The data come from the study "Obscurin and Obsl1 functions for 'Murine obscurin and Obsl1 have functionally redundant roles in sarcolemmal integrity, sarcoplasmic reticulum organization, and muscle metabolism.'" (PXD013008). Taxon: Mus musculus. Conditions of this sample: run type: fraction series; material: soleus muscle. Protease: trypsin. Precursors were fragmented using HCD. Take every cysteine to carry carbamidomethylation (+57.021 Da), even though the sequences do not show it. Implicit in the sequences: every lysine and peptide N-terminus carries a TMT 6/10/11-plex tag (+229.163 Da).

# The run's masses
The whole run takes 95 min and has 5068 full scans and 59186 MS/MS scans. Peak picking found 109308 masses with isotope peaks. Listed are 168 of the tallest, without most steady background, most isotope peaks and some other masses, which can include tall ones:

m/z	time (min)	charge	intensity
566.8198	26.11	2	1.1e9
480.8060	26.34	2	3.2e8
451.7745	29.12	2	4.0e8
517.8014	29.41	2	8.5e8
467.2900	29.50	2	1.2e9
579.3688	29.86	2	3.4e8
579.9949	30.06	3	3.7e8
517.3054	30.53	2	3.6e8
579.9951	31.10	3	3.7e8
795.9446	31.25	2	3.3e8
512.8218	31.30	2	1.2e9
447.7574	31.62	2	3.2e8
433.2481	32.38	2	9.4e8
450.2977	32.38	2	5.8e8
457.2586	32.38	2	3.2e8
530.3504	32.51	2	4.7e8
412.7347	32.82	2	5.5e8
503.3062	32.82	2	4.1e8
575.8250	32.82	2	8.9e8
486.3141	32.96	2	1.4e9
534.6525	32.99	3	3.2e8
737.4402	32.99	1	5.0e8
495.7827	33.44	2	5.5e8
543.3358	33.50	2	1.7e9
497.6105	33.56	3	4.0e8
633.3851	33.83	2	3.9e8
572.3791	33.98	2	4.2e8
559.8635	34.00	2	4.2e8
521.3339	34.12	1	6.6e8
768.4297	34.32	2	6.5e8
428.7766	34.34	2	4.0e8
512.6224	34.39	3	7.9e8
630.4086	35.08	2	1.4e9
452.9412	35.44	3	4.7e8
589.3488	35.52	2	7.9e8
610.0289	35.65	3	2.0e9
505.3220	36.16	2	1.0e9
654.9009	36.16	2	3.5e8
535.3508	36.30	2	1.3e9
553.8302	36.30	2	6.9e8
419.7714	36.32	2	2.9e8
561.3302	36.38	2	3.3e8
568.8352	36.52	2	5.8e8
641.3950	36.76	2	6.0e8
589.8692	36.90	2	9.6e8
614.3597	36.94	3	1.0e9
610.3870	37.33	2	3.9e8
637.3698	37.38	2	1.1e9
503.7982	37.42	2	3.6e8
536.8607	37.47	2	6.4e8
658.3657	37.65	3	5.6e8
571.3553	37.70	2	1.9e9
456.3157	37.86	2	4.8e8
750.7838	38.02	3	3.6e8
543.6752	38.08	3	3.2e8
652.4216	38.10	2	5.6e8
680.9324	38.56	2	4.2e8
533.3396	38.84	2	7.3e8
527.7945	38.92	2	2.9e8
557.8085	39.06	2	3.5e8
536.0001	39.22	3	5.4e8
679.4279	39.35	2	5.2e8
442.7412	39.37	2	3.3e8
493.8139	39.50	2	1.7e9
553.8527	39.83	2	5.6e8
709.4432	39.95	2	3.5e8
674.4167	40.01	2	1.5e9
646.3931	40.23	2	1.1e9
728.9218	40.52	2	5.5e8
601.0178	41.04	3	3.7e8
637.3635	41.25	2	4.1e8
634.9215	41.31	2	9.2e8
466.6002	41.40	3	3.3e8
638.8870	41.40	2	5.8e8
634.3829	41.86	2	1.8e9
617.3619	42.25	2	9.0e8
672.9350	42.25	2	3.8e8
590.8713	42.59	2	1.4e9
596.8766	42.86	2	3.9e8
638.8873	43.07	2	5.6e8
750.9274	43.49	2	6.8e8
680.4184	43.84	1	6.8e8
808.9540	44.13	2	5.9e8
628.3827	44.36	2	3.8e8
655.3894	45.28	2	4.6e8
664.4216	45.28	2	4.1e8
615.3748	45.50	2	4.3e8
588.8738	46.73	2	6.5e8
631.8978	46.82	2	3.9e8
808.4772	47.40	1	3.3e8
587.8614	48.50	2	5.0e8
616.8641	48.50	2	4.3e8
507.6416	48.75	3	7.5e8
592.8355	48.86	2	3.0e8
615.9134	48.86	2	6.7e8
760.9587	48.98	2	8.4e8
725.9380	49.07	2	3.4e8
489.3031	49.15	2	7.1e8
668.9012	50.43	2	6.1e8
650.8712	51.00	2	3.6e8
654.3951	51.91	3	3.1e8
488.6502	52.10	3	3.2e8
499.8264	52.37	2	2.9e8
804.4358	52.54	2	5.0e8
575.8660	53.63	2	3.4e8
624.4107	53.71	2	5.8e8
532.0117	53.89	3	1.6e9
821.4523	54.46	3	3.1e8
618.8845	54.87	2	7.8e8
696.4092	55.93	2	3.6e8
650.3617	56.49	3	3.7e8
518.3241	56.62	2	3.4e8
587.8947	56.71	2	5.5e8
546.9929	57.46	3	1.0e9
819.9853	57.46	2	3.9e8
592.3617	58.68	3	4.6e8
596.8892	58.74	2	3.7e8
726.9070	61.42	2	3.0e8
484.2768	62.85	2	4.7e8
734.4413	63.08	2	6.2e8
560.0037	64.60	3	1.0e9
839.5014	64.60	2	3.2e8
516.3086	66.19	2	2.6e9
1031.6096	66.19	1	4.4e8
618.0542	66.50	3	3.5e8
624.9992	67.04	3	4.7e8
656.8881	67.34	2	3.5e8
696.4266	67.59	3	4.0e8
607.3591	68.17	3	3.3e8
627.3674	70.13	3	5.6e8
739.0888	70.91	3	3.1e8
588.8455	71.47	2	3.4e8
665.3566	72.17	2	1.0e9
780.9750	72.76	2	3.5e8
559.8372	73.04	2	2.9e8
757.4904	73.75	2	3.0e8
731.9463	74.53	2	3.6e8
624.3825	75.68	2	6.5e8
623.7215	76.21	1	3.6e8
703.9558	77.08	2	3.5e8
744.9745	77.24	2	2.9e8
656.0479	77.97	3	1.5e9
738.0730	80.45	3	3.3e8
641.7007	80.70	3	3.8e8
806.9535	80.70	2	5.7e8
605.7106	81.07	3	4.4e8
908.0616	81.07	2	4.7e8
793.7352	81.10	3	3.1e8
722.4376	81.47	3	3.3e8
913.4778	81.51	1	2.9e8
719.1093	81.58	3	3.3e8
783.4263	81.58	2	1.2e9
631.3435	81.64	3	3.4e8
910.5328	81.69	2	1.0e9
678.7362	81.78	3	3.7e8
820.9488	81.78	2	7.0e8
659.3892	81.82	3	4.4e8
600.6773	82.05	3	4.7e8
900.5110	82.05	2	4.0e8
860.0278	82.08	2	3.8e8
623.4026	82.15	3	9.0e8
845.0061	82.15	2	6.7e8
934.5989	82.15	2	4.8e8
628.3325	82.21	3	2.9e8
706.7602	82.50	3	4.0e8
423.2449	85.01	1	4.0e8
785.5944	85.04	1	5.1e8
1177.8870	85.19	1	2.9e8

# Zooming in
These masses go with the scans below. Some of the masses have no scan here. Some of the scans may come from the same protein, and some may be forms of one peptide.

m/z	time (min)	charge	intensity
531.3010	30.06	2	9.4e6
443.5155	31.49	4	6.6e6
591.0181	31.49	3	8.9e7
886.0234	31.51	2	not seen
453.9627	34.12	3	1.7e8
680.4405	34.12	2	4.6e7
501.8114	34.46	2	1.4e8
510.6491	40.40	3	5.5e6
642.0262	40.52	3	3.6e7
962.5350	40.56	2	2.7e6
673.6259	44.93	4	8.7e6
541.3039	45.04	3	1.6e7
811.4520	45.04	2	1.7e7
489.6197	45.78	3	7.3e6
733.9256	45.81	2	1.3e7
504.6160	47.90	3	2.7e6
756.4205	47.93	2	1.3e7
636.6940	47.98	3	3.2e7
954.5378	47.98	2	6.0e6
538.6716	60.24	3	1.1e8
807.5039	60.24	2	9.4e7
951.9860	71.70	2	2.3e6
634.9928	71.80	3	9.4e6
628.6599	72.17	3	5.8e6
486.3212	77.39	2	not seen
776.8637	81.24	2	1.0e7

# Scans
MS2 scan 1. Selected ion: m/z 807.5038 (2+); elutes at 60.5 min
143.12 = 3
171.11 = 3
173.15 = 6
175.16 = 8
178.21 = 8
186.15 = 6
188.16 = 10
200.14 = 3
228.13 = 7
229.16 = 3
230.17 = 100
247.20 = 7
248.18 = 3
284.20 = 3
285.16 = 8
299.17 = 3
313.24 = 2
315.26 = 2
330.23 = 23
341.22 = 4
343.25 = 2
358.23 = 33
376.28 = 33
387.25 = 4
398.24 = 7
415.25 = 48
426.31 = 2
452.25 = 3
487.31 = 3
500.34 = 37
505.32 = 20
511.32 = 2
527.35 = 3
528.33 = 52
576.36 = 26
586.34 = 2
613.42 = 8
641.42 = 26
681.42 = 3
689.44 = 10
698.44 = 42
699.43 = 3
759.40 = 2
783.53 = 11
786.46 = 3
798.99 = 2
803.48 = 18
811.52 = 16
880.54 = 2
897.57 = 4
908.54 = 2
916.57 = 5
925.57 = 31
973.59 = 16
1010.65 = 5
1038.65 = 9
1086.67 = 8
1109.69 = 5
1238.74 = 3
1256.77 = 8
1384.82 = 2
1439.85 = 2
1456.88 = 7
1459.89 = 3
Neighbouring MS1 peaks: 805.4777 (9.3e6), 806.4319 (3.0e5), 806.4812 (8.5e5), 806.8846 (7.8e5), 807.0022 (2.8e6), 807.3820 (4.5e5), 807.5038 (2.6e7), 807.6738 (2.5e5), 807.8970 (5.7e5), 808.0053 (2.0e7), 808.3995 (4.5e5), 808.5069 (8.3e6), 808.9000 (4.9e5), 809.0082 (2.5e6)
Peak assignments:
y1: 376.28
y2: 505.32
y3: 576.36
y4: 689.44
y5: 803.48
y6: 916.57
y7: 973.59
y8: 1086.67
y10: 1256.77
b1: 358.23
b2: 415.25
b3: 528.33
b4: 641.42
b5: 698.44
b6: 811.52
b7: 925.57
b8: 1038.65
b9: 1109.69
b10: 1238.74
y2-H2O: 487.31
y5-NH3: 786.46
b5-NH3: 681.42
b7-NH3: 908.54
a1: 330.23
a2: 387.25
a3: 500.34
a4: 613.42
a6: 783.53
a7: 897.57
a8: 1010.65
p-NH3++: 798.99
internal GL-CO: 143.12
internal GL: 171.11
internal IN-CO: 200.14
internal IN: 228.13
internal GLL: 284.20
internal GIN: 285.16
internal NIA: 299.17
internal INI: 341.22
internal LGIN: 398.24
tag ion: 230.17
Rank 1: QGLLGINIAEK, firm, 99%
Source protein: Long-chain specific acyl-CoA dehydrogenase, mitochondrial (Acadl, P51174)

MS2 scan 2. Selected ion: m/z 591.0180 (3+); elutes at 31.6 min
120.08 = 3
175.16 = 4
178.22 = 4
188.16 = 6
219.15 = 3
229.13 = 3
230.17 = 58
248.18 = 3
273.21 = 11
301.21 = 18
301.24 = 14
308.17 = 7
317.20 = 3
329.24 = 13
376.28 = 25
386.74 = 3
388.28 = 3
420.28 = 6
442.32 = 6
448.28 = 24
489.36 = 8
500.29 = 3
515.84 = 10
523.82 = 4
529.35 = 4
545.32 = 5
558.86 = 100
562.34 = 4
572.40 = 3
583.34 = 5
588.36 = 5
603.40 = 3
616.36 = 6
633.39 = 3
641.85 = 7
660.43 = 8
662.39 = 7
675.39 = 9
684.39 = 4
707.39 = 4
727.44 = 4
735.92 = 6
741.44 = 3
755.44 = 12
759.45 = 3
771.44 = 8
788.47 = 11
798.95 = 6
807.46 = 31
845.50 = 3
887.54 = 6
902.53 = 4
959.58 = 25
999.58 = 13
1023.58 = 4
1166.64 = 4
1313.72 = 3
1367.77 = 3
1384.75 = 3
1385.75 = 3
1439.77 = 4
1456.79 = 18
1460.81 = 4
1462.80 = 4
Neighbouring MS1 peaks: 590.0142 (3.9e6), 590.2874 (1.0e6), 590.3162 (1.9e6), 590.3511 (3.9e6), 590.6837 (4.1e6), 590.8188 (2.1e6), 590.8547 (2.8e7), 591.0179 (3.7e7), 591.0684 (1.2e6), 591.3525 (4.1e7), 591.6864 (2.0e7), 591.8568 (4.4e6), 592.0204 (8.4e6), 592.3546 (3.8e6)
Peak assignments:
y1: 376.28
y2: 489.36
y3: 603.40
y4: 660.43
y6: 845.50
y7: 902.53
y8: 999.58
y8++: 500.29
y11++: 662.39
y12++: 735.92
b1: 301.21
b2: 448.28
b4: 616.36
b5++: 386.74
b11++: 641.85
b5-NH3: 755.44
a1: 273.21
a2: 420.28
immonium F: 120.08
tag ion: 230.17
Rank 1: AFPARPGGQGNIK, firm, 99%
Source protein: Heat shock protein beta-7 (Hspb7, P35385)

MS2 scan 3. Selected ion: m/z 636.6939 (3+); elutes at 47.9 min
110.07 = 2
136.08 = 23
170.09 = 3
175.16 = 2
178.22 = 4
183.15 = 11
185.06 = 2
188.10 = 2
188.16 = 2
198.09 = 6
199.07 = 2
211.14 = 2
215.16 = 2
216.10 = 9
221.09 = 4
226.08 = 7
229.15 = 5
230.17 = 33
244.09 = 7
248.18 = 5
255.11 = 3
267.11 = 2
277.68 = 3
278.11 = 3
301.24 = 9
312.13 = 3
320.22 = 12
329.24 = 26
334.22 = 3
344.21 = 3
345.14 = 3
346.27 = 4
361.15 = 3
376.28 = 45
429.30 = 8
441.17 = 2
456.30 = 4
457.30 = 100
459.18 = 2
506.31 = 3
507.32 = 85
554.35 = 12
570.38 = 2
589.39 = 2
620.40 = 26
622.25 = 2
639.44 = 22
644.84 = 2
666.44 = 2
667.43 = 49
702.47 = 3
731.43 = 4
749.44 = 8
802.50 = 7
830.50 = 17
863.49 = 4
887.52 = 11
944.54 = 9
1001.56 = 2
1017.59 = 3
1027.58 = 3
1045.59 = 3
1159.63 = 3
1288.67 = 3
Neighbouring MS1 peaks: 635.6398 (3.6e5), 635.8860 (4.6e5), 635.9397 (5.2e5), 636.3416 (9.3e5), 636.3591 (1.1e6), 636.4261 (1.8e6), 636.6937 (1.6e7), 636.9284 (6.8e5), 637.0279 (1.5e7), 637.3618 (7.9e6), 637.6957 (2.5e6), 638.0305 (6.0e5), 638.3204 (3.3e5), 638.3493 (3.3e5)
Peak assignments:
y1: 376.28
y2: 507.32
y3: 620.40
y4: 749.44
y5: 863.49
b1: 329.24
b2: 457.30
b3: 554.35
b4: 667.43
b5: 830.50
b6: 887.52
b7: 944.54
b8: 1045.59
b9: 1159.63
b10: 1288.67
y4-H2O: 731.43
b8-H2O: 1027.58
a1: 301.24
a2: 429.30
a4: 639.44
a5: 802.50
a8: 1017.59
internal PI-CO: 183.15
internal TN-CO: 188.10
internal TN-H2O: 198.09
internal PI: 211.14
internal TN: 216.10
internal YG: 221.09
internal NE-H2O: 226.08
internal NE: 244.09
internal YGG: 278.11
internal TNE: 345.14
immonium Y: 136.08
tag ion: 230.17
Rank 1: VQPIYGGTNEIMK, firm, 99%
Source protein: Long-chain specific acyl-CoA dehydrogenase, mitochondrial (Acadl, P51174)

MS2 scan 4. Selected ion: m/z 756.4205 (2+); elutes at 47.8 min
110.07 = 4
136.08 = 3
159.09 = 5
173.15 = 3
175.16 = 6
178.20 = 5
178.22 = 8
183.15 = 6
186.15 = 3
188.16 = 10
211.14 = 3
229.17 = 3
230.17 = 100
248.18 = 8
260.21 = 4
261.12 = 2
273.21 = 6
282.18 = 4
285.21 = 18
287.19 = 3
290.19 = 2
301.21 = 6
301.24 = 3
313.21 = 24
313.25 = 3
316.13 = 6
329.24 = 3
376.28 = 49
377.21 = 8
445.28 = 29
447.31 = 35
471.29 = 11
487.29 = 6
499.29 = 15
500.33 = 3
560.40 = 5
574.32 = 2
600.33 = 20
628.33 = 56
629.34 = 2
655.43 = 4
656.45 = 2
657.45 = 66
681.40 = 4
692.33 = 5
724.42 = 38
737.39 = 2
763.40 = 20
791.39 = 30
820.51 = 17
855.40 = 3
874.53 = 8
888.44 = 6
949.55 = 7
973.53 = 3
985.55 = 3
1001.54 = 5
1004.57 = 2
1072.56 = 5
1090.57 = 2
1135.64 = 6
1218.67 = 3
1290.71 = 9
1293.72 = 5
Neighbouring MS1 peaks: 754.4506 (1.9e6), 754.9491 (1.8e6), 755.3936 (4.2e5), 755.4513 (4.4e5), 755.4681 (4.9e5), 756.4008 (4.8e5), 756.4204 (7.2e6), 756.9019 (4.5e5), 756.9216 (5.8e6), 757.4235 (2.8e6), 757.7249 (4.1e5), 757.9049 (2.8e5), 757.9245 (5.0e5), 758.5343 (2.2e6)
Peak assignments:
y1: 376.28
y2: 447.31
y3: 560.40
y4: 657.45
y5: 820.51
y6: 949.55
y7: 1135.64
b1: 377.21
b3: 692.33
b4: 855.40
b2-CH4SO: 499.29
b3-CH4SO: 628.33
b4-CH4SO: 791.39
b5-CH4SO: 888.44
b6-CH4SO: 1001.54
b7-CH4SO: 1072.56
p-CH4SO++: 724.42
internal PIA: 282.18
immonium Y: 136.08
immonium W: 159.09
tag ion: 230.17
Rank 1: M(ox)WEYPIAK, firm, 99%
Source protein: Long-chain specific acyl-CoA dehydrogenase, mitochondrial (Acadl, P51174)

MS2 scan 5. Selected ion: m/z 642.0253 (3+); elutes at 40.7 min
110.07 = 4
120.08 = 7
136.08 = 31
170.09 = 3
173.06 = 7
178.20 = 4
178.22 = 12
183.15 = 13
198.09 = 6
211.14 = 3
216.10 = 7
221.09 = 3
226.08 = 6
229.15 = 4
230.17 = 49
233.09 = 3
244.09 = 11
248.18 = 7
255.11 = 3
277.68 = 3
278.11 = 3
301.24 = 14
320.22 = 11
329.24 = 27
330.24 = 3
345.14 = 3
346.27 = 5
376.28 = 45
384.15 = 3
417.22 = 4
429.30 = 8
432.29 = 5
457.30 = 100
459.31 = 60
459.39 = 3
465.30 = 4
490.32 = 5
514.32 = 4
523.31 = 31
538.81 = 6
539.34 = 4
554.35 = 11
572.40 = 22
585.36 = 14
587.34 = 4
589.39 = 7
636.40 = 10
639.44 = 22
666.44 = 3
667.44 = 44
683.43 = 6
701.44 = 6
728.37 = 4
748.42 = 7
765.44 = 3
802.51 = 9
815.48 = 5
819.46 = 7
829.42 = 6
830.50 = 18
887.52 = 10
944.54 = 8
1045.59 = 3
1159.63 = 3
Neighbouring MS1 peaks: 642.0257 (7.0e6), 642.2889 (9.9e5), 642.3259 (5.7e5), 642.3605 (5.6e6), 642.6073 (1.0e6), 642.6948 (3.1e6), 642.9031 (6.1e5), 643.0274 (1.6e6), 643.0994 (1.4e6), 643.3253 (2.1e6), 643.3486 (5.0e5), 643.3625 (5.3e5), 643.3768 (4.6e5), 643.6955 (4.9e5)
Compared with scan 3, the neutral mass is about 15.99 Da heavier. Recurring here: scan 3's b3, b4, b5, b6, b7, b8, b9 and y1. Moved by the same mass: that scan's y2 to 523.31, y3 to 636.40, y4 to 765.44.
Peak assignments:
y1: 376.28
y2: 523.31
y3: 636.40
y4: 765.44
b1: 329.24
b2: 457.30
b3: 554.35
b4: 667.44
b5: 830.50
b6: 887.52
b7: 944.54
b8: 1045.59
b9: 1159.63
y2-CH4SO: 459.31
y3-CH4SO: 572.40
y4-CH4SO: 701.44
y5-CH4SO: 815.48
a1: 301.24
a2: 429.30
a4: 639.44
internal PI-CO: 183.15
internal TN-H2O: 198.09
internal PI: 211.14
internal TN: 216.10
internal YG: 221.09
internal NE-H2O: 226.08
internal NE: 244.09
internal TNE: 345.14
immonium Y: 136.08
tag ion: 230.17
Rank 1: VQPIYGGTNEIM(ox)K, firm, 99%
Source protein: Long-chain specific acyl-CoA dehydrogenase, mitochondrial (Acadl, P51174)

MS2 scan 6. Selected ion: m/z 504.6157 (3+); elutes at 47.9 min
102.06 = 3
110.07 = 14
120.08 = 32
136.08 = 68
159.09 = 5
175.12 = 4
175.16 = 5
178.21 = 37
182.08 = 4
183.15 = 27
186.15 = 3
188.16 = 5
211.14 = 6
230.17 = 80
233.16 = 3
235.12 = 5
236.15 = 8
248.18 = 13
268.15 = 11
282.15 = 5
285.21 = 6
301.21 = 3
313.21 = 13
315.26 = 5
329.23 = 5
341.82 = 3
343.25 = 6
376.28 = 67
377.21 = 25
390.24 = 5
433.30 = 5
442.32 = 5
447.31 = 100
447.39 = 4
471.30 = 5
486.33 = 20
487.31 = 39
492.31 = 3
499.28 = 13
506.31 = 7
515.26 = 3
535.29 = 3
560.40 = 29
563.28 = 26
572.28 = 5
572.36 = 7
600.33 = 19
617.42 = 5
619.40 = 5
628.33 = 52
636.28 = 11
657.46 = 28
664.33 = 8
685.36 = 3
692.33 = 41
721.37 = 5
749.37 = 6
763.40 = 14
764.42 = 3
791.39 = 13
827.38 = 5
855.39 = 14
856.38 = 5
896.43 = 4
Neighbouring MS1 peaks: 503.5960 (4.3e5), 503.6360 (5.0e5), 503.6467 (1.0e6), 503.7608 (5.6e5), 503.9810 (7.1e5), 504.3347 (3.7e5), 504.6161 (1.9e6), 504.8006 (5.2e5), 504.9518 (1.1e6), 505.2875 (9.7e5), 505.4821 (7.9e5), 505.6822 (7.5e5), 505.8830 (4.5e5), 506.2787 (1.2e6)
The same neutral mass as scan 4, in a different charge state and at about the same time. Shared peaks include that scan's b1, b3, b4, y1, y2, y3 and y4.
Peak assignments:
y1: 376.28
y2: 447.31
y3: 560.40
y4: 657.46
y4++: 329.23
b1: 377.21
b2: 563.28
b3: 692.33
b4: 855.39
b3-CH4SO: 628.33
b4-CH4SO: 791.39
a2: 535.29
a3: 664.33
internal PI-CO: 183.15
internal PI: 211.14
immonium E: 102.06
immonium Y: 136.08
immonium W: 159.09
tag ion: 230.17
Rank 1: M(ox)WEYPIAK, firm, 99%
Source protein: Long-chain specific acyl-CoA dehydrogenase, mitochondrial (Acadl, P51174)

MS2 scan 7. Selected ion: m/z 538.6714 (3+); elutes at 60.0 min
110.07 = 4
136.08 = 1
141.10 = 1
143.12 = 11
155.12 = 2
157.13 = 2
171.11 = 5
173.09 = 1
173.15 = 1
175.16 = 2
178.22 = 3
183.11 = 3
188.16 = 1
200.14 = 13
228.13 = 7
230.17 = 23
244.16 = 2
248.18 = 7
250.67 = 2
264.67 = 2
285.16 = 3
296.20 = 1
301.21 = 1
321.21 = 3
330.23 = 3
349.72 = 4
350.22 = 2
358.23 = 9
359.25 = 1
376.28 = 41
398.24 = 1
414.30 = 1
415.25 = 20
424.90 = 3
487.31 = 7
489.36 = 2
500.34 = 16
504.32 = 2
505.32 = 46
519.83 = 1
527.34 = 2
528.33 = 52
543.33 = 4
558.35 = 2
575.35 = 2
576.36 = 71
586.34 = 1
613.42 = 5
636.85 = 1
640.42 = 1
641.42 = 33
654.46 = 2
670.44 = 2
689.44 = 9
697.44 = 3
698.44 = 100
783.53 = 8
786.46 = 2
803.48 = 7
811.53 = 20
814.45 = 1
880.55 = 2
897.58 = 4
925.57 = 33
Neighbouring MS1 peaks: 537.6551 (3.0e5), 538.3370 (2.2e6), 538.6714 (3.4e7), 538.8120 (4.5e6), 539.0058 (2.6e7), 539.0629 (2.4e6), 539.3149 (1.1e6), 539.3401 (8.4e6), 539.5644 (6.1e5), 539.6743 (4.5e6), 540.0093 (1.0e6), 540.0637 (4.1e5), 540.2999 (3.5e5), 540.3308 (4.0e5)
The same neutral mass as scan 1, in a different charge state and at about the same time. Shared peaks include scan 1's b5, b6, b7, y1, y2, y3, y4 and y5.
Peak assignments:
y1: 376.28
y2: 505.32
y3: 576.36
y4: 689.44
y5: 803.48
b1: 358.23
b2: 415.25
b3: 528.33
b4: 641.42
b5: 698.44
b6: 811.53
b7: 925.57
y1-NH3: 359.25
y2-H2O: 487.31
y2-H2O++: 244.16
y3-H2O: 558.35
y5-NH3: 786.46
a1: 330.23
a3: 500.34
a4: 613.42
a5: 670.44
a6: 783.53
a7: 897.58
internal GL-CO: 143.12
internal GL: 171.11
internal IN-CO: 200.14
internal IN: 228.13
internal GIN: 285.16
internal LGIN: 398.24
tag ion: 230.17
Rank 1: QGLLGINIAEK, firm, 99%
Source protein: Long-chain specific acyl-CoA dehydrogenase, mitochondrial (Acadl, P51174)

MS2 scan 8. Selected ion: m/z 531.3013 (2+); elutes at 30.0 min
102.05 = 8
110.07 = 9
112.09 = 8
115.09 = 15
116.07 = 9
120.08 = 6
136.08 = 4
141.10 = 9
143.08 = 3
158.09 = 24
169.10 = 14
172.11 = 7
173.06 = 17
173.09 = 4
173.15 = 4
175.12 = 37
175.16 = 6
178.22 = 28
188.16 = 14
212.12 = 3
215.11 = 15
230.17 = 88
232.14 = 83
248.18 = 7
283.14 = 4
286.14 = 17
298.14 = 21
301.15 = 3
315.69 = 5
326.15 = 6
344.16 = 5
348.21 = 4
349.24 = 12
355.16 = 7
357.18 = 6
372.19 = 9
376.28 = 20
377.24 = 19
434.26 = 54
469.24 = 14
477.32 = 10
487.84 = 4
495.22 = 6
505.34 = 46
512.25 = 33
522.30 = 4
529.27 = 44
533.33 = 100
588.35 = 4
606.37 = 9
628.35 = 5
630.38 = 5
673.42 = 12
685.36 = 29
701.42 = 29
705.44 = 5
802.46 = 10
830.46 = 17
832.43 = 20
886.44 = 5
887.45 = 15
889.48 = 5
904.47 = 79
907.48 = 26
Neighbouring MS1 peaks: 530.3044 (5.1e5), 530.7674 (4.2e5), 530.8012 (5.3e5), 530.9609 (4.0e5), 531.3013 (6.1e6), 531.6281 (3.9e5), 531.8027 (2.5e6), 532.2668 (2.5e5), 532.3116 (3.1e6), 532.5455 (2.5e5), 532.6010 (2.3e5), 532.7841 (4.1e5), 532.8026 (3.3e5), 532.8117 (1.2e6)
Peak assignments:
y1: 175.12
y2: 232.14
y5: 529.27
y6: 628.35
y7: 685.36
b1: 377.24
b2: 434.26
b3: 533.33
b4: 630.38
b5: 701.42
b6: 830.46
y1-NH3: 158.09
y2-NH3: 215.11
y3-NH3: 344.16
y5-NH3: 512.25
a1: 349.24
a3: 505.34
a5: 673.42
a6: 802.46
internal PA-CO: 141.10
internal PA: 169.10
internal PAE: 298.14
internal PAEG: 355.16
immonium E: 102.05
immonium R-NH3: 112.09
immonium F: 120.08
tag ion: 230.17
Rank 1: FGVPAEGR, firm, 99%
Source protein: Heat shock protein beta-8 (Hspb8, Q9JK92)

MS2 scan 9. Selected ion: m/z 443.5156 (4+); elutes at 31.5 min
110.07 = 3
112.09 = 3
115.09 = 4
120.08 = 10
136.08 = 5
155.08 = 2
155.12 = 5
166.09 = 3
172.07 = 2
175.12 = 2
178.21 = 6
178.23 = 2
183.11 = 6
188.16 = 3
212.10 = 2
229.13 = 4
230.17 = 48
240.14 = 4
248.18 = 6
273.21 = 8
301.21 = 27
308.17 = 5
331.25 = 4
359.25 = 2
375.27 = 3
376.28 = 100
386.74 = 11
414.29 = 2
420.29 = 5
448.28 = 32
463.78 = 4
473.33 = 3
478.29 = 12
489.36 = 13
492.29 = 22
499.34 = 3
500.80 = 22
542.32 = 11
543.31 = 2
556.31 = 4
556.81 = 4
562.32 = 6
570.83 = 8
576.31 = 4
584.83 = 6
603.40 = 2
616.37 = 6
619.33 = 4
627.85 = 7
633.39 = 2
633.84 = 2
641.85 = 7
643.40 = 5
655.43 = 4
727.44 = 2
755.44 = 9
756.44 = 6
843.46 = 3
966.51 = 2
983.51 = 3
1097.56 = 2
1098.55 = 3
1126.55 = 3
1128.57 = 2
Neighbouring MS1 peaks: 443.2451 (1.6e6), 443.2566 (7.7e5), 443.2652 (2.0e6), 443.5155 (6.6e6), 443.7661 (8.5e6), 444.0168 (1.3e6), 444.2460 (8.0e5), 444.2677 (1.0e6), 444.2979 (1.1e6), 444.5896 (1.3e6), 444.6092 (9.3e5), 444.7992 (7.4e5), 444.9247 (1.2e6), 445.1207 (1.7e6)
The same neutral mass as scan 2, in a different charge state and at about the same time. The peaks in common include that scan's b1, b2, b4, b5++, b11++, y1, y2 and y3.
Peak assignments:
y1: 376.28
y2: 489.36
y3: 603.40
b1: 301.21
b2: 448.28
b4: 616.37
b5++: 386.74
b7++: 463.78
b8++: 492.29
b9++: 556.31
b10++: 584.83
b11++: 641.85
y1-NH3: 359.25
y4-NH3: 643.40
b5-NH3: 755.44
b10-NH3++: 576.31
a1: 273.21
a2: 420.29
internal PG: 155.08
internal GN: 172.07
internal PGG: 212.10
immonium R-NH3: 112.09
immonium F: 120.08
tag ion: 230.17
b9++ isotope: 556.81
Rank 1: AFPARPGGQGNIK, firm, 99%
Source protein: Heat shock protein beta-7 (Hspb7, P35385)

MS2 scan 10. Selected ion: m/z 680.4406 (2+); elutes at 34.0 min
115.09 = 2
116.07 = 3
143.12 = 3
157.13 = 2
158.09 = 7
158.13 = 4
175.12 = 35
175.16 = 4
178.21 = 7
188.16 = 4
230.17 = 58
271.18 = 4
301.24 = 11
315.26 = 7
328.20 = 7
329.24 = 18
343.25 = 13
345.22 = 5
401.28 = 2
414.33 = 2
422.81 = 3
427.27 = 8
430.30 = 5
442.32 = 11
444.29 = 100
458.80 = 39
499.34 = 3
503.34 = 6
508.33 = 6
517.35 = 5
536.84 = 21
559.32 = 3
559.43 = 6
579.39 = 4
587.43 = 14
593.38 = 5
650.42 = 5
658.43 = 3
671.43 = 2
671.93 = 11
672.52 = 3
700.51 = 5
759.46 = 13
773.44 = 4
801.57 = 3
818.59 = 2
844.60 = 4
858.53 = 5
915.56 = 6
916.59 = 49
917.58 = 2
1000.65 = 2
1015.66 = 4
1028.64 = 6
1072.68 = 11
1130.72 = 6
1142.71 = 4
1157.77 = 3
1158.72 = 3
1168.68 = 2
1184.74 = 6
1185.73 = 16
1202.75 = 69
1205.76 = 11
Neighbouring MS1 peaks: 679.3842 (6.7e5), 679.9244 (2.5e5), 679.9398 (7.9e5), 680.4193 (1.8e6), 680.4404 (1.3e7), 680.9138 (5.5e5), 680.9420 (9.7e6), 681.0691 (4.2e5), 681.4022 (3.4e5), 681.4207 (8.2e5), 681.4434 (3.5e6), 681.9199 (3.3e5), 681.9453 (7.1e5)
Peak assignments:
y1: 175.12
y3: 345.22
y4: 444.29
y5: 559.32
b1: 587.43
b2: 700.51
b4: 916.59
b4++: 458.80
b5: 1015.66
b5++: 508.33
b6: 1072.68
b6++: 536.84
b7++: 593.38
y1-NH3: 158.09
y2-NH3: 271.18
y3-NH3: 328.20
y4-NH3: 427.27
a1: 559.43
a2: 672.52
p-H2O++: 671.43
p-NH3++: 671.93
tag ion: 230.17
Rank 1: KLTDVGIR, firm, 99%
Source protein: Long-chain specific acyl-CoA dehydrogenase, mitochondrial (Acadl, P51174)

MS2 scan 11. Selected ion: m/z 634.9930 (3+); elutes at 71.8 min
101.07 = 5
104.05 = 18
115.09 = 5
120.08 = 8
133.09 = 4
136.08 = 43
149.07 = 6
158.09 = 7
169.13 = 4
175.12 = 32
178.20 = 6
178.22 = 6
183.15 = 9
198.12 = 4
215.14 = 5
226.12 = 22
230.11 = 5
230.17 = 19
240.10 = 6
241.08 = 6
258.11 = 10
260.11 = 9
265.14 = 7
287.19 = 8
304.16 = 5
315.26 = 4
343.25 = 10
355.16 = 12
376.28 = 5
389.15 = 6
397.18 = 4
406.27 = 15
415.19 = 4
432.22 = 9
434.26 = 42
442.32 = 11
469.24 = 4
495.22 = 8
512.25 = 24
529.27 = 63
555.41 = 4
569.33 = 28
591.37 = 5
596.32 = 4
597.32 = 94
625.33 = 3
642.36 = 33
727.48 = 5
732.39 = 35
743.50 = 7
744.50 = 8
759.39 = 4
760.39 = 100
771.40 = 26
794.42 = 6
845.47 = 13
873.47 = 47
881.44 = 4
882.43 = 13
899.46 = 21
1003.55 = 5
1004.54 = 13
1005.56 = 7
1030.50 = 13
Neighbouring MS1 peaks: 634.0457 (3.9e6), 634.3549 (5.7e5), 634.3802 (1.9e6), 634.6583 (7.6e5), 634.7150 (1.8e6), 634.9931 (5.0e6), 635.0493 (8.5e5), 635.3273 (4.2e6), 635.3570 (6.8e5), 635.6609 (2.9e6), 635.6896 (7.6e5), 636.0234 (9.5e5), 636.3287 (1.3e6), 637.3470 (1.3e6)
Peak assignments:
y1: 175.12
y2: 304.16
y3: 432.22
y4: 529.27
y4++: 265.14
y5: 642.36
y6: 771.40
y7: 899.46
y8: 1030.50
b1: 287.19
b2: 434.26
b3: 597.32
b4: 760.39
b5: 873.47
y1-NH3: 158.09
y3-NH3: 415.19
y4-NH3: 512.25
y5-NH3: 625.33
y7-H2O: 881.44
y7-NH3: 882.43
a2: 406.27
a3: 569.33
a4: 732.39
a5: 845.47
internal PQ-CO: 198.12
internal PQ: 226.12
internal QE-CO: 230.11
internal QE-H2O: 240.10
internal QE: 258.11
internal MQ: 260.11
internal PQE: 355.16
internal MQE: 389.15
immonium Q: 101.07
immonium M: 104.05
immonium F: 120.08
immonium Y: 136.08
tag ion: 230.17
Rank 1: GFYYLMQELPQER, firm, 99%
Source protein: Long-chain specific acyl-CoA dehydrogenase, mitochondrial (Acadl, P51174)

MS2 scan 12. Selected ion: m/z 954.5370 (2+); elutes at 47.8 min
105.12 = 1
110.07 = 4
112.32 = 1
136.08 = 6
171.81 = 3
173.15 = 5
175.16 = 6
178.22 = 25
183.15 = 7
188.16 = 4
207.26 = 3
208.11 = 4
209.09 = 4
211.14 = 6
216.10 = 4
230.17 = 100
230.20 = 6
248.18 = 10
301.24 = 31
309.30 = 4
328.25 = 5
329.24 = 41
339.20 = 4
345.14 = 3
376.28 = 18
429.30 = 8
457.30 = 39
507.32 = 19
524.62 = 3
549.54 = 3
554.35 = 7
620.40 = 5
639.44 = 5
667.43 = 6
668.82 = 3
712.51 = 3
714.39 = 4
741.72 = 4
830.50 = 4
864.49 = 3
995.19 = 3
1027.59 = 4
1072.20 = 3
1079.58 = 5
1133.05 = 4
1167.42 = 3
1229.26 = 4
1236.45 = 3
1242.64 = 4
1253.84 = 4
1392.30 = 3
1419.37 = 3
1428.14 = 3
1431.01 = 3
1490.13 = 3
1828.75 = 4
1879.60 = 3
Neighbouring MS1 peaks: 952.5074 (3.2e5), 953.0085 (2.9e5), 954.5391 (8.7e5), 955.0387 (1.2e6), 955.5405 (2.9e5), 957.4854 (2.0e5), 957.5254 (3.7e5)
Same neutral mass as scan 3, in a different charge state and at about the same time. Shared peaks include scan 3's b1, b2, b3, b4, b5, y1, y2 and y3.
Peak assignments:
y1: 376.28
y2: 507.32
y3: 620.40
b1: 329.24
b2: 457.30
b3: 554.35
b4: 667.43
b5: 830.50
b8-H2O: 1027.59
a1: 301.24
a2: 429.30
a4: 639.44
internal GGT: 216.10
internal QPI: 339.20
internal TNE: 345.14
immonium Y: 136.08
tag ion: 230.17
Rank 1: VQPIYGGTNEIMK, firm, 99%
Source protein: Long-chain specific acyl-CoA dehydrogenase, mitochondrial (Acadl, P51174)

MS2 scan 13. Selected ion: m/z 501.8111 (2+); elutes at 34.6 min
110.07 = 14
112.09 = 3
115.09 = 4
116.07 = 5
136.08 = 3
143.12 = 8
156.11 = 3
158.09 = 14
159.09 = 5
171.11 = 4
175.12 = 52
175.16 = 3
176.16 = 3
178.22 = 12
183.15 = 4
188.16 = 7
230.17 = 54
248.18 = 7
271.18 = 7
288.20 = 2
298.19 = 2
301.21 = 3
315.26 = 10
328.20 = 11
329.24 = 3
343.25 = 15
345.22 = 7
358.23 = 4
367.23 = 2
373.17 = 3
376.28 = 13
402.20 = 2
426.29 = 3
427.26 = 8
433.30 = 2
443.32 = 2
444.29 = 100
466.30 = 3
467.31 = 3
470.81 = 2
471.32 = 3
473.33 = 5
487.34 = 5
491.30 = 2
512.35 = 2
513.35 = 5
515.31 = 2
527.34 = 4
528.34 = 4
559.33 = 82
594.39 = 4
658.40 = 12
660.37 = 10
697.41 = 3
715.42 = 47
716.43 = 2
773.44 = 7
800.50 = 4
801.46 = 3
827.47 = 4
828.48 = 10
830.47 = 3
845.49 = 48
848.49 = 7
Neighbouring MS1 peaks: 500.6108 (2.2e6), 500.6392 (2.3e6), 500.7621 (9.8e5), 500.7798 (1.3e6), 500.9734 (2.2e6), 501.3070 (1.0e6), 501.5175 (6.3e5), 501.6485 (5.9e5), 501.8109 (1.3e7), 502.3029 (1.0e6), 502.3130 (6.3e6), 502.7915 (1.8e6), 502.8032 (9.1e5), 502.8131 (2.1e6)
Compared with scan 10, the neutral mass is about 357.26 Da lighter. The peaks in common include that scan's y1 and y3. Moved by the same mass: that scan's b2 to 343.25 (b1 here), b4 to 559.33 (b3 here), b5 to 658.40 (b4 here), b6 to 715.42 (b5 here).
Peak assignments:
y1: 175.12
y2: 288.20
y3: 345.22
y6: 660.37
b1: 343.25
b3: 559.33
b4: 658.40
b5: 715.42
y1-NH3: 158.09
y2-NH3: 271.18
y3-NH3: 328.20
y4-NH3: 427.26
b2-H2O: 426.29
b5-H2O: 697.41
a1: 315.26
internal GI-CO: 143.12
internal GI: 171.11
internal TDVG: 373.17
immonium R-NH3: 112.09
tag ion: 230.17
Rank 1: LTDVGIR, firm, 98%
Source protein: Long-chain specific acyl-CoA dehydrogenase, mitochondrial (Acadl, P51174) (or a close relative)

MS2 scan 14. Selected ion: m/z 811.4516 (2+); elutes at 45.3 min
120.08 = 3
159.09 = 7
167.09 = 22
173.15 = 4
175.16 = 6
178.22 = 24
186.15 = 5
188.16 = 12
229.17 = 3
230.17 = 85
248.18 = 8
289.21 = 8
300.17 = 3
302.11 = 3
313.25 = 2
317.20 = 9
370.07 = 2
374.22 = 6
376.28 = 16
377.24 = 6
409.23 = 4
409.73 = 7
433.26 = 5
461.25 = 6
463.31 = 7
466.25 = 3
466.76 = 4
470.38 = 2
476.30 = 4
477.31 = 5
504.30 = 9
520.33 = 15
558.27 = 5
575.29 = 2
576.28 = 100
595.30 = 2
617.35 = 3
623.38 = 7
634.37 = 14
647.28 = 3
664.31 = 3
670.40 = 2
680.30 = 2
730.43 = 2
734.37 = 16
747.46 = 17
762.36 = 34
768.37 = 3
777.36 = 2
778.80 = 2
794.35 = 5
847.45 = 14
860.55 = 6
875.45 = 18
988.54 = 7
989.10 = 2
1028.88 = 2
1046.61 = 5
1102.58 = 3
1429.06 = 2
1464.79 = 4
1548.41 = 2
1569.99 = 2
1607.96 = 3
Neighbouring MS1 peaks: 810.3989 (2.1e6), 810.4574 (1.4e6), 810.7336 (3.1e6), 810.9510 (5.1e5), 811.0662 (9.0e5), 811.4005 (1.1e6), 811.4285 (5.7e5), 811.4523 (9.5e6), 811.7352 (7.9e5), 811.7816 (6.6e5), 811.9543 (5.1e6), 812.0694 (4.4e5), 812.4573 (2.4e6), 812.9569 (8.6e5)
Peak assignments:
y1: 376.28
y2: 463.31
y3: 520.33
y4: 634.37
y5: 747.46
y6: 860.55
y7: 1046.61
b1: 317.20
b2: 374.22
b3: 461.25
b4: 576.28
b5: 762.36
b6: 875.45
b7: 988.54
b8: 1102.58
y4-NH3: 617.35
y5-NH3: 730.43
b4-H2O: 558.27
a1: 289.21
a3: 433.26
a5: 734.37
a6: 847.45
internal DW: 302.11
immonium W: 159.09
tag ion: 230.17
Rank 1: SGSDWILNGSK, firm, 99%
Source protein: Long-chain specific acyl-CoA dehydrogenase, mitochondrial (Acadl, P51174)

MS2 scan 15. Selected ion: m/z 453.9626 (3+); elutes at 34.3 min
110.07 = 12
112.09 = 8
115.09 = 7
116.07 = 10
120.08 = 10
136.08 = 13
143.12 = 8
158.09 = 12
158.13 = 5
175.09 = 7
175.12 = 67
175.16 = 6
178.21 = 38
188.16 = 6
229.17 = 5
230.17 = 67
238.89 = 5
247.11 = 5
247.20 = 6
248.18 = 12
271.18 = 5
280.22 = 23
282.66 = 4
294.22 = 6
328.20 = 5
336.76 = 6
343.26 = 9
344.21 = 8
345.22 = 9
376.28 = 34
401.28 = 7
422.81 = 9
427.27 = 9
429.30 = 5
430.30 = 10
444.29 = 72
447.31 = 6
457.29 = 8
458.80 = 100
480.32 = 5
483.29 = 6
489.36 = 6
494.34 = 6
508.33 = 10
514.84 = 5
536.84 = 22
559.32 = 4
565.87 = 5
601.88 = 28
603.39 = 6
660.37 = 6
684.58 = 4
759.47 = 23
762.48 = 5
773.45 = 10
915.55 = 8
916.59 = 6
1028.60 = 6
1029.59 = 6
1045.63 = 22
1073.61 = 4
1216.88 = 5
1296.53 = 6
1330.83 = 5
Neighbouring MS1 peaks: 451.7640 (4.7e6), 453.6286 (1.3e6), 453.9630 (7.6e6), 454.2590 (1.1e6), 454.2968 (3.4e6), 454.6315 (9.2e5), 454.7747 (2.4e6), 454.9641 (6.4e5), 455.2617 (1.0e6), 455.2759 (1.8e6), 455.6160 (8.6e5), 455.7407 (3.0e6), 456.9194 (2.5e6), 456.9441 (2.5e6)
Same neutral mass as scan 10, in a different charge state and at about the same time. Recurring here: that scan's b4, b4++, b5++, b6++, y1, y3, y4 and y5.
Peak assignments:
y1: 175.12
y3: 345.22
y4: 444.29
y5: 559.32
y6: 660.37
y7: 773.45
b1++: 294.22
b3++: 401.28
b4: 916.59
b4++: 458.80
b5++: 508.33
b6++: 536.84
y1-NH3: 158.09
y2-NH3: 271.18
y3-NH3: 328.20
y4-NH3: 427.27
immonium R-NH3: 112.09
tag ion: 230.17
Rank 1: KLTDVGIR, firm, 99%
Source protein: Long-chain specific acyl-CoA dehydrogenase, mitochondrial (Acadl, P51174)

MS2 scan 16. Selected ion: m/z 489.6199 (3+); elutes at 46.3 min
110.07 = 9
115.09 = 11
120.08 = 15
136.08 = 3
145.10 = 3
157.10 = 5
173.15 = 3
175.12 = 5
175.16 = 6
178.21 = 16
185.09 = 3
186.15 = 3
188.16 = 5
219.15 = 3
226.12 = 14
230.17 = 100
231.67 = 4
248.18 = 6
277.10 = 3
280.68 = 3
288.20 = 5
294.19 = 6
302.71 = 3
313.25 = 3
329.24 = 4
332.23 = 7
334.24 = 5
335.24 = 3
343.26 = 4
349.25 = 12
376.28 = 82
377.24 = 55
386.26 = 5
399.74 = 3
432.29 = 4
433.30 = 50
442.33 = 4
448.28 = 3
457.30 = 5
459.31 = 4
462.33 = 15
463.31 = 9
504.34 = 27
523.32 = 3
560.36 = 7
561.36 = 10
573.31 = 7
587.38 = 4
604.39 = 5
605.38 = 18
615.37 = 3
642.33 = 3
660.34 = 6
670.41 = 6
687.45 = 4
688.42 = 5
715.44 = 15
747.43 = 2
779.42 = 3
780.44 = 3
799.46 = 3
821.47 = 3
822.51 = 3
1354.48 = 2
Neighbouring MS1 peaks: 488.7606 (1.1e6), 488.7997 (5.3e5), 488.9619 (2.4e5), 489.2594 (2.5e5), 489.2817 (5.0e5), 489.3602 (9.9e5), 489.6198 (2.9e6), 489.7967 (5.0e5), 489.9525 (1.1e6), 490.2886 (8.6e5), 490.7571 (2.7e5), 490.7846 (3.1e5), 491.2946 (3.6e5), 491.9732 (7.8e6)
Peak assignments:
y1: 376.28
y2: 433.30
y3: 504.34
y4: 605.38
b1: 377.24
b3: 587.38
b4: 715.44
y4-H2O++: 294.19
y5-CH4SO: 688.42
a1: 349.25
a2: 462.33
internal PQ: 226.12
immonium F: 120.08
tag ion: 230.17
Rank 1: FIPQM(ox)TAGK, firm, 99%
Source protein: Long-chain specific acyl-CoA dehydrogenase, mitochondrial (Acadl, P51174)

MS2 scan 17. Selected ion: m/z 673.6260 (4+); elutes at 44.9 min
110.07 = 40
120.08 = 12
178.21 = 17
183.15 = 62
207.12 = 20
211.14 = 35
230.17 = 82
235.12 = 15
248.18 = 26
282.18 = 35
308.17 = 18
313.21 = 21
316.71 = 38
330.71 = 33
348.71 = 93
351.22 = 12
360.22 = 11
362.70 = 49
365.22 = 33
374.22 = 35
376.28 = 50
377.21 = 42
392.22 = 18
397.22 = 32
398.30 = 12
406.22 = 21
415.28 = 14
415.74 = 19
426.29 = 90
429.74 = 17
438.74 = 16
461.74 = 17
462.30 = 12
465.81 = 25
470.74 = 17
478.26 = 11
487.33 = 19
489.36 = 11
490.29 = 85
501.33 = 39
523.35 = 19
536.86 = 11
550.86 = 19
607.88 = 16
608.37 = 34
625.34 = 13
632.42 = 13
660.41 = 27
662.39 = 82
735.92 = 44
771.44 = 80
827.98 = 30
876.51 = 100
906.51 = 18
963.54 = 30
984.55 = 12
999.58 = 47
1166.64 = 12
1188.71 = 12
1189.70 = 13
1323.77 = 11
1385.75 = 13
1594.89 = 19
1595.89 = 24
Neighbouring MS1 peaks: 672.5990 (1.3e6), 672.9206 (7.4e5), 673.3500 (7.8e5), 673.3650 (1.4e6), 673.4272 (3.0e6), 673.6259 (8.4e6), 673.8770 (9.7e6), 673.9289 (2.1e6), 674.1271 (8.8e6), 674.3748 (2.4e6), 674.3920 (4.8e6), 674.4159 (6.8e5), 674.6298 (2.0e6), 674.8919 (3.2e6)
Relative to scan 2, the neutral mass is about 920.44 Da heavier. Shared peaks include that scan's y1, y2, y8, y11++ and y12++.
Peak assignments:
y1: 376.28
y2: 489.36
y8: 999.58
y11: 1323.77
y11++: 662.39
y12++: 735.92
y13++: 771.44
y14++: 827.98
y15++: 876.51
y17++: 984.55
b1: 377.21
b2: 490.29
b4++: 362.70
b5++: 406.22
b6++: 470.74
b2-CH4SO: 426.29
b3-CH4SO: 523.35
b5-H2O++: 397.22
b6-H2O++: 461.74
a2: 462.30
internal LP-CO: 183.15
internal PH-CO: 207.12
internal LP: 211.14
internal PH: 235.12
internal PLA: 282.18
immonium H: 110.07
immonium F: 120.08
tag ion: 230.17
Rank 1: M(ox)LPHSEPLAFPARPGGQGNIK, firm, 99%
Source protein: Heat shock protein beta-7 (Hspb7, P35385)

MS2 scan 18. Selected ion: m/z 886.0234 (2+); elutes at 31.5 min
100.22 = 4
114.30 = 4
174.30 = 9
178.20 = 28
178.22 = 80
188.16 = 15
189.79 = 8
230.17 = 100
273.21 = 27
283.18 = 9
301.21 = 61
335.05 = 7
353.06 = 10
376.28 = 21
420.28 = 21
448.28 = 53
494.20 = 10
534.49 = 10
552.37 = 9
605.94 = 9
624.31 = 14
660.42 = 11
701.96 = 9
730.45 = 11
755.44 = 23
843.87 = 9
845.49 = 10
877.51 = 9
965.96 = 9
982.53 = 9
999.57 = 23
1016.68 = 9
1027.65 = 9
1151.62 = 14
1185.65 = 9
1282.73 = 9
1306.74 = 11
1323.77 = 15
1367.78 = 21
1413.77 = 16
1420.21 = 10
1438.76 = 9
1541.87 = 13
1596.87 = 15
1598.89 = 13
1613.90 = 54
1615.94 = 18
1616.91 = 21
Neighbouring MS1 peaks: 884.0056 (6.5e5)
Same neutral mass as scan 2, at another charge and at about the same time. The peaks in common include that scan's b1, b2, y1, y4 and y8.
Peak assignments:
y1: 376.28
y4: 660.42
y8: 999.57
y11: 1323.77
b1: 301.21
b2: 448.28
y11-NH3: 1306.74
b5-NH3: 755.44
b10-NH3: 1151.62
a1: 273.21
a2: 420.28
p-NH3++: 877.51
tag ion: 230.17
Rank 1: AFPARPGGQGNIK, firm, 99%
Source protein: Heat shock protein beta-7 (Hspb7, P35385)

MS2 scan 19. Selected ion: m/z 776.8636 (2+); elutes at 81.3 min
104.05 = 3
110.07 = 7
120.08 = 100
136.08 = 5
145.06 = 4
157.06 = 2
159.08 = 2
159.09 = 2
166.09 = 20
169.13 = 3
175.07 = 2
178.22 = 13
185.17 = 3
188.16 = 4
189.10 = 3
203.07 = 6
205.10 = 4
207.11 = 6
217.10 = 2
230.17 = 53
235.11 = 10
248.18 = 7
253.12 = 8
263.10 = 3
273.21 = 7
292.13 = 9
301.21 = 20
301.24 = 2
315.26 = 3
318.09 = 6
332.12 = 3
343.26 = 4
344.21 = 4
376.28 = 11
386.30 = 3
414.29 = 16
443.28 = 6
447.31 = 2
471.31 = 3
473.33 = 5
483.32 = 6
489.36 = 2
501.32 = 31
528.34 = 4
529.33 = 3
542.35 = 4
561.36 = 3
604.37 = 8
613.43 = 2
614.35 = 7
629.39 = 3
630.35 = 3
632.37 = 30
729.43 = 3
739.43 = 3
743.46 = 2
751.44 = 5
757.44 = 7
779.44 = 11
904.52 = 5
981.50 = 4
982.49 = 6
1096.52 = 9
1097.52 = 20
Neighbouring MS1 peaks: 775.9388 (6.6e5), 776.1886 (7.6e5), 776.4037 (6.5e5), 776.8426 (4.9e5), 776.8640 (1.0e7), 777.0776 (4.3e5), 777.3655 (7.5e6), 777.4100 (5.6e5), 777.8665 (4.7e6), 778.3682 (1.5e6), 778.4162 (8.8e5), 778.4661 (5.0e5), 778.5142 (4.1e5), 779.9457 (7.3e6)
Peak assignments:
y1: 166.09
y2: 253.12
b1: 301.21
b2: 414.29
b3: 501.32
b4: 632.37
b5: 779.44
b7: 981.50
b8: 1096.52
y2-H2O: 235.11
y3-H2O: 292.13
b3-H2O: 483.32
b4-H2O: 614.35
a1: 273.21
a2: 386.30
a3: 473.33
a4: 604.37
a5: 751.44
internal GS: 145.06
internal SD-CO: 175.07
internal SD: 203.07
internal FG: 205.10
internal DF: 263.10
internal SDD: 318.09
immonium M: 104.05
immonium F: 120.08
tag ion: 230.17
Rank 1: ALSMFSDDFGSF, firm, 99%
Source protein: Heat shock protein beta-7 (Hspb7, P35385)

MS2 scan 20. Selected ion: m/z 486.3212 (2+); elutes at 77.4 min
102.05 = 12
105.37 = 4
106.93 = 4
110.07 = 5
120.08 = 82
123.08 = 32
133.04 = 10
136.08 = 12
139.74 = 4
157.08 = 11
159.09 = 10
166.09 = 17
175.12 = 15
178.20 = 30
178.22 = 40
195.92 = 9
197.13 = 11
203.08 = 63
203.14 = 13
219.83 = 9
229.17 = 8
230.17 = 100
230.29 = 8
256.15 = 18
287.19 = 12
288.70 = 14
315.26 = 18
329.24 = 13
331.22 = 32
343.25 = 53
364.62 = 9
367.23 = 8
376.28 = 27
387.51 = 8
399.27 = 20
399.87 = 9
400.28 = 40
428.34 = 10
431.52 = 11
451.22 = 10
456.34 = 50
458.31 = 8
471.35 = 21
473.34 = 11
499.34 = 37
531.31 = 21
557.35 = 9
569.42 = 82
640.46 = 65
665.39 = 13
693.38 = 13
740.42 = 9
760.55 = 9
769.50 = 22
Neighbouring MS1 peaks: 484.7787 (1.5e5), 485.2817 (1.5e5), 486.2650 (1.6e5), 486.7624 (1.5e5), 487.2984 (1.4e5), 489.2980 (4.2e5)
Peak assignments:
y2: 203.14
b1: 343.25
b2: 456.34
b3: 569.42
b4: 640.46
b5: 769.50
a1: 315.26
a2: 428.34
immonium E: 102.05
tag ion: 230.17
Rank 1: LLIAELA, good, 90%
Source protein: Long-chain specific acyl-CoA dehydrogenase, mitochondrial (Acadl, P51174) (or a close relative)

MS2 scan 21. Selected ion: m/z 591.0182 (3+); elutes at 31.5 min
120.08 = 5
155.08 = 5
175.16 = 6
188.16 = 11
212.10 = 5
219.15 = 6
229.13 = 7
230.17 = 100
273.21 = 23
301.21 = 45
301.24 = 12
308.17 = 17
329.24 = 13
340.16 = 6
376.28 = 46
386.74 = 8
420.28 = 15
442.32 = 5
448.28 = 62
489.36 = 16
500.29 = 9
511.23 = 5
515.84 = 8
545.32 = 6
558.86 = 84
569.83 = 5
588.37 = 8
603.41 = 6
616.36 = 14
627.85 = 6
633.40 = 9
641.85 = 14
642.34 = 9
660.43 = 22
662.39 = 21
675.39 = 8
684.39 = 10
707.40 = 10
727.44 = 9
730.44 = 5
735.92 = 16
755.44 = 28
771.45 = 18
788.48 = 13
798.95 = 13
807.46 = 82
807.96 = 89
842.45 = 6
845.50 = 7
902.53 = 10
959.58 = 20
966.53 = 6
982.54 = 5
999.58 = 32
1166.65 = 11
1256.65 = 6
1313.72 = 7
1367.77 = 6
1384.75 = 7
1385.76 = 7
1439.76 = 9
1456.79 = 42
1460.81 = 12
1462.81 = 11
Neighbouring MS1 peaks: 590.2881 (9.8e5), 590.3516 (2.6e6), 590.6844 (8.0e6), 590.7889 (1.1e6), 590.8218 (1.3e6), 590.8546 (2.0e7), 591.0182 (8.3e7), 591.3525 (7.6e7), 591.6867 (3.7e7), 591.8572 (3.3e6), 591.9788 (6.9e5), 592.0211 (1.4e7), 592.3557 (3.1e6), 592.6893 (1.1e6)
The same neutral mass as scan 18, at another charge and at about the same time. Shared peaks include scan 18's b1, b2, y1, y4 and y8.
Peak assignments:
y1: 376.28
y2: 489.36
y3: 603.41
y4: 660.43
y5: 788.48
y6: 845.50
y7: 902.53
y8: 999.58
y8++: 500.29
y11++: 662.39
y12++: 735.92
b1: 301.21
b2: 448.28
b3: 545.32
b4: 616.36
b5++: 386.74
b11++: 641.85
y9-NH3++: 569.83
b5-NH3: 755.44
b8-NH3: 966.53
a1: 273.21
a2: 420.28
internal PGG: 212.10
internal PGGQ: 340.16
internal PGGQGN: 511.23
immonium F: 120.08
tag ion: 230.17
Rank 1: AFPARPGGQGNIK, firm, 99%
Source protein: Heat shock protein beta-7 (Hspb7, P35385)

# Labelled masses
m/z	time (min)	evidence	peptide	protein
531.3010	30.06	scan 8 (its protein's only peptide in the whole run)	FGVPAEGR	Hspb8 (rests on one peptide)
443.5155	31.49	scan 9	AFPARPGGQGNIK	Hspb7
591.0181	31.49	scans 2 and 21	AFPARPGGQGNIK	Hspb7
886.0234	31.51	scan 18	AFPARPGGQGNIK	Hspb7
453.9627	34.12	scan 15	KLTDVGIR	Acadl
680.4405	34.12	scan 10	KLTDVGIR	Acadl
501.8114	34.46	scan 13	LTDVGIR	Acadl (or a close relative)
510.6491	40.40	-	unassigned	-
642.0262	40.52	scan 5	VQPIYGGTNEIM(ox)K	Acadl
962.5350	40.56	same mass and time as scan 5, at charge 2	VQPIYGGTNEIM(ox)K	Acadl
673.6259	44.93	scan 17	M(ox)LPHSEPLAFPARPGGQGNIK	Hspb7
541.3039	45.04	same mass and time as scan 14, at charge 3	SGSDWILNGSK	Acadl
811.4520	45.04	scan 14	SGSDWILNGSK	Acadl
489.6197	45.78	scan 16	FIPQM(ox)TAGK	Acadl
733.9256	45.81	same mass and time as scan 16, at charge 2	FIPQM(ox)TAGK	Acadl
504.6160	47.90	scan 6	M(ox)WEYPIAK	Acadl
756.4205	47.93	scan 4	M(ox)WEYPIAK	Acadl
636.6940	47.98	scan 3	VQPIYGGTNEIMK	Acadl
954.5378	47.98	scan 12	VQPIYGGTNEIMK	Acadl
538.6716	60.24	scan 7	QGLLGINIAEK	Acadl
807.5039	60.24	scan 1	QGLLGINIAEK	Acadl
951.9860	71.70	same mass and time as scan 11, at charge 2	GFYYLMQELPQER	Acadl
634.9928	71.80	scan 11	GFYYLMQELPQER	Acadl
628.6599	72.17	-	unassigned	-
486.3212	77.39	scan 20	LLIAELA	Acadl (or a close relative)
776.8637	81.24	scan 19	ALSMFSDDFGSF	Hspb7

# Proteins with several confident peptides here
- Scans 1, 3, 4, 5, 6, 7, 10, 11, 12, 13, 14, 15, 16 and 20: 9 peptides of Long-chain specific acyl-CoA dehydrogenase, mitochondrial (Acadl, P51174). These scans cover residues 43-50, 96-106, 157-165, 191-201, 280-299, 393-400 and 407-419 of its 430 residues. 2 of the peptides could also come from a close relative.
- Scans 2, 9, 17, 18, 19 and 21: 3 peptides of Heat shock protein beta-7 (Hspb7, P35385). These scans cover residues 43-75 of its 169 residues.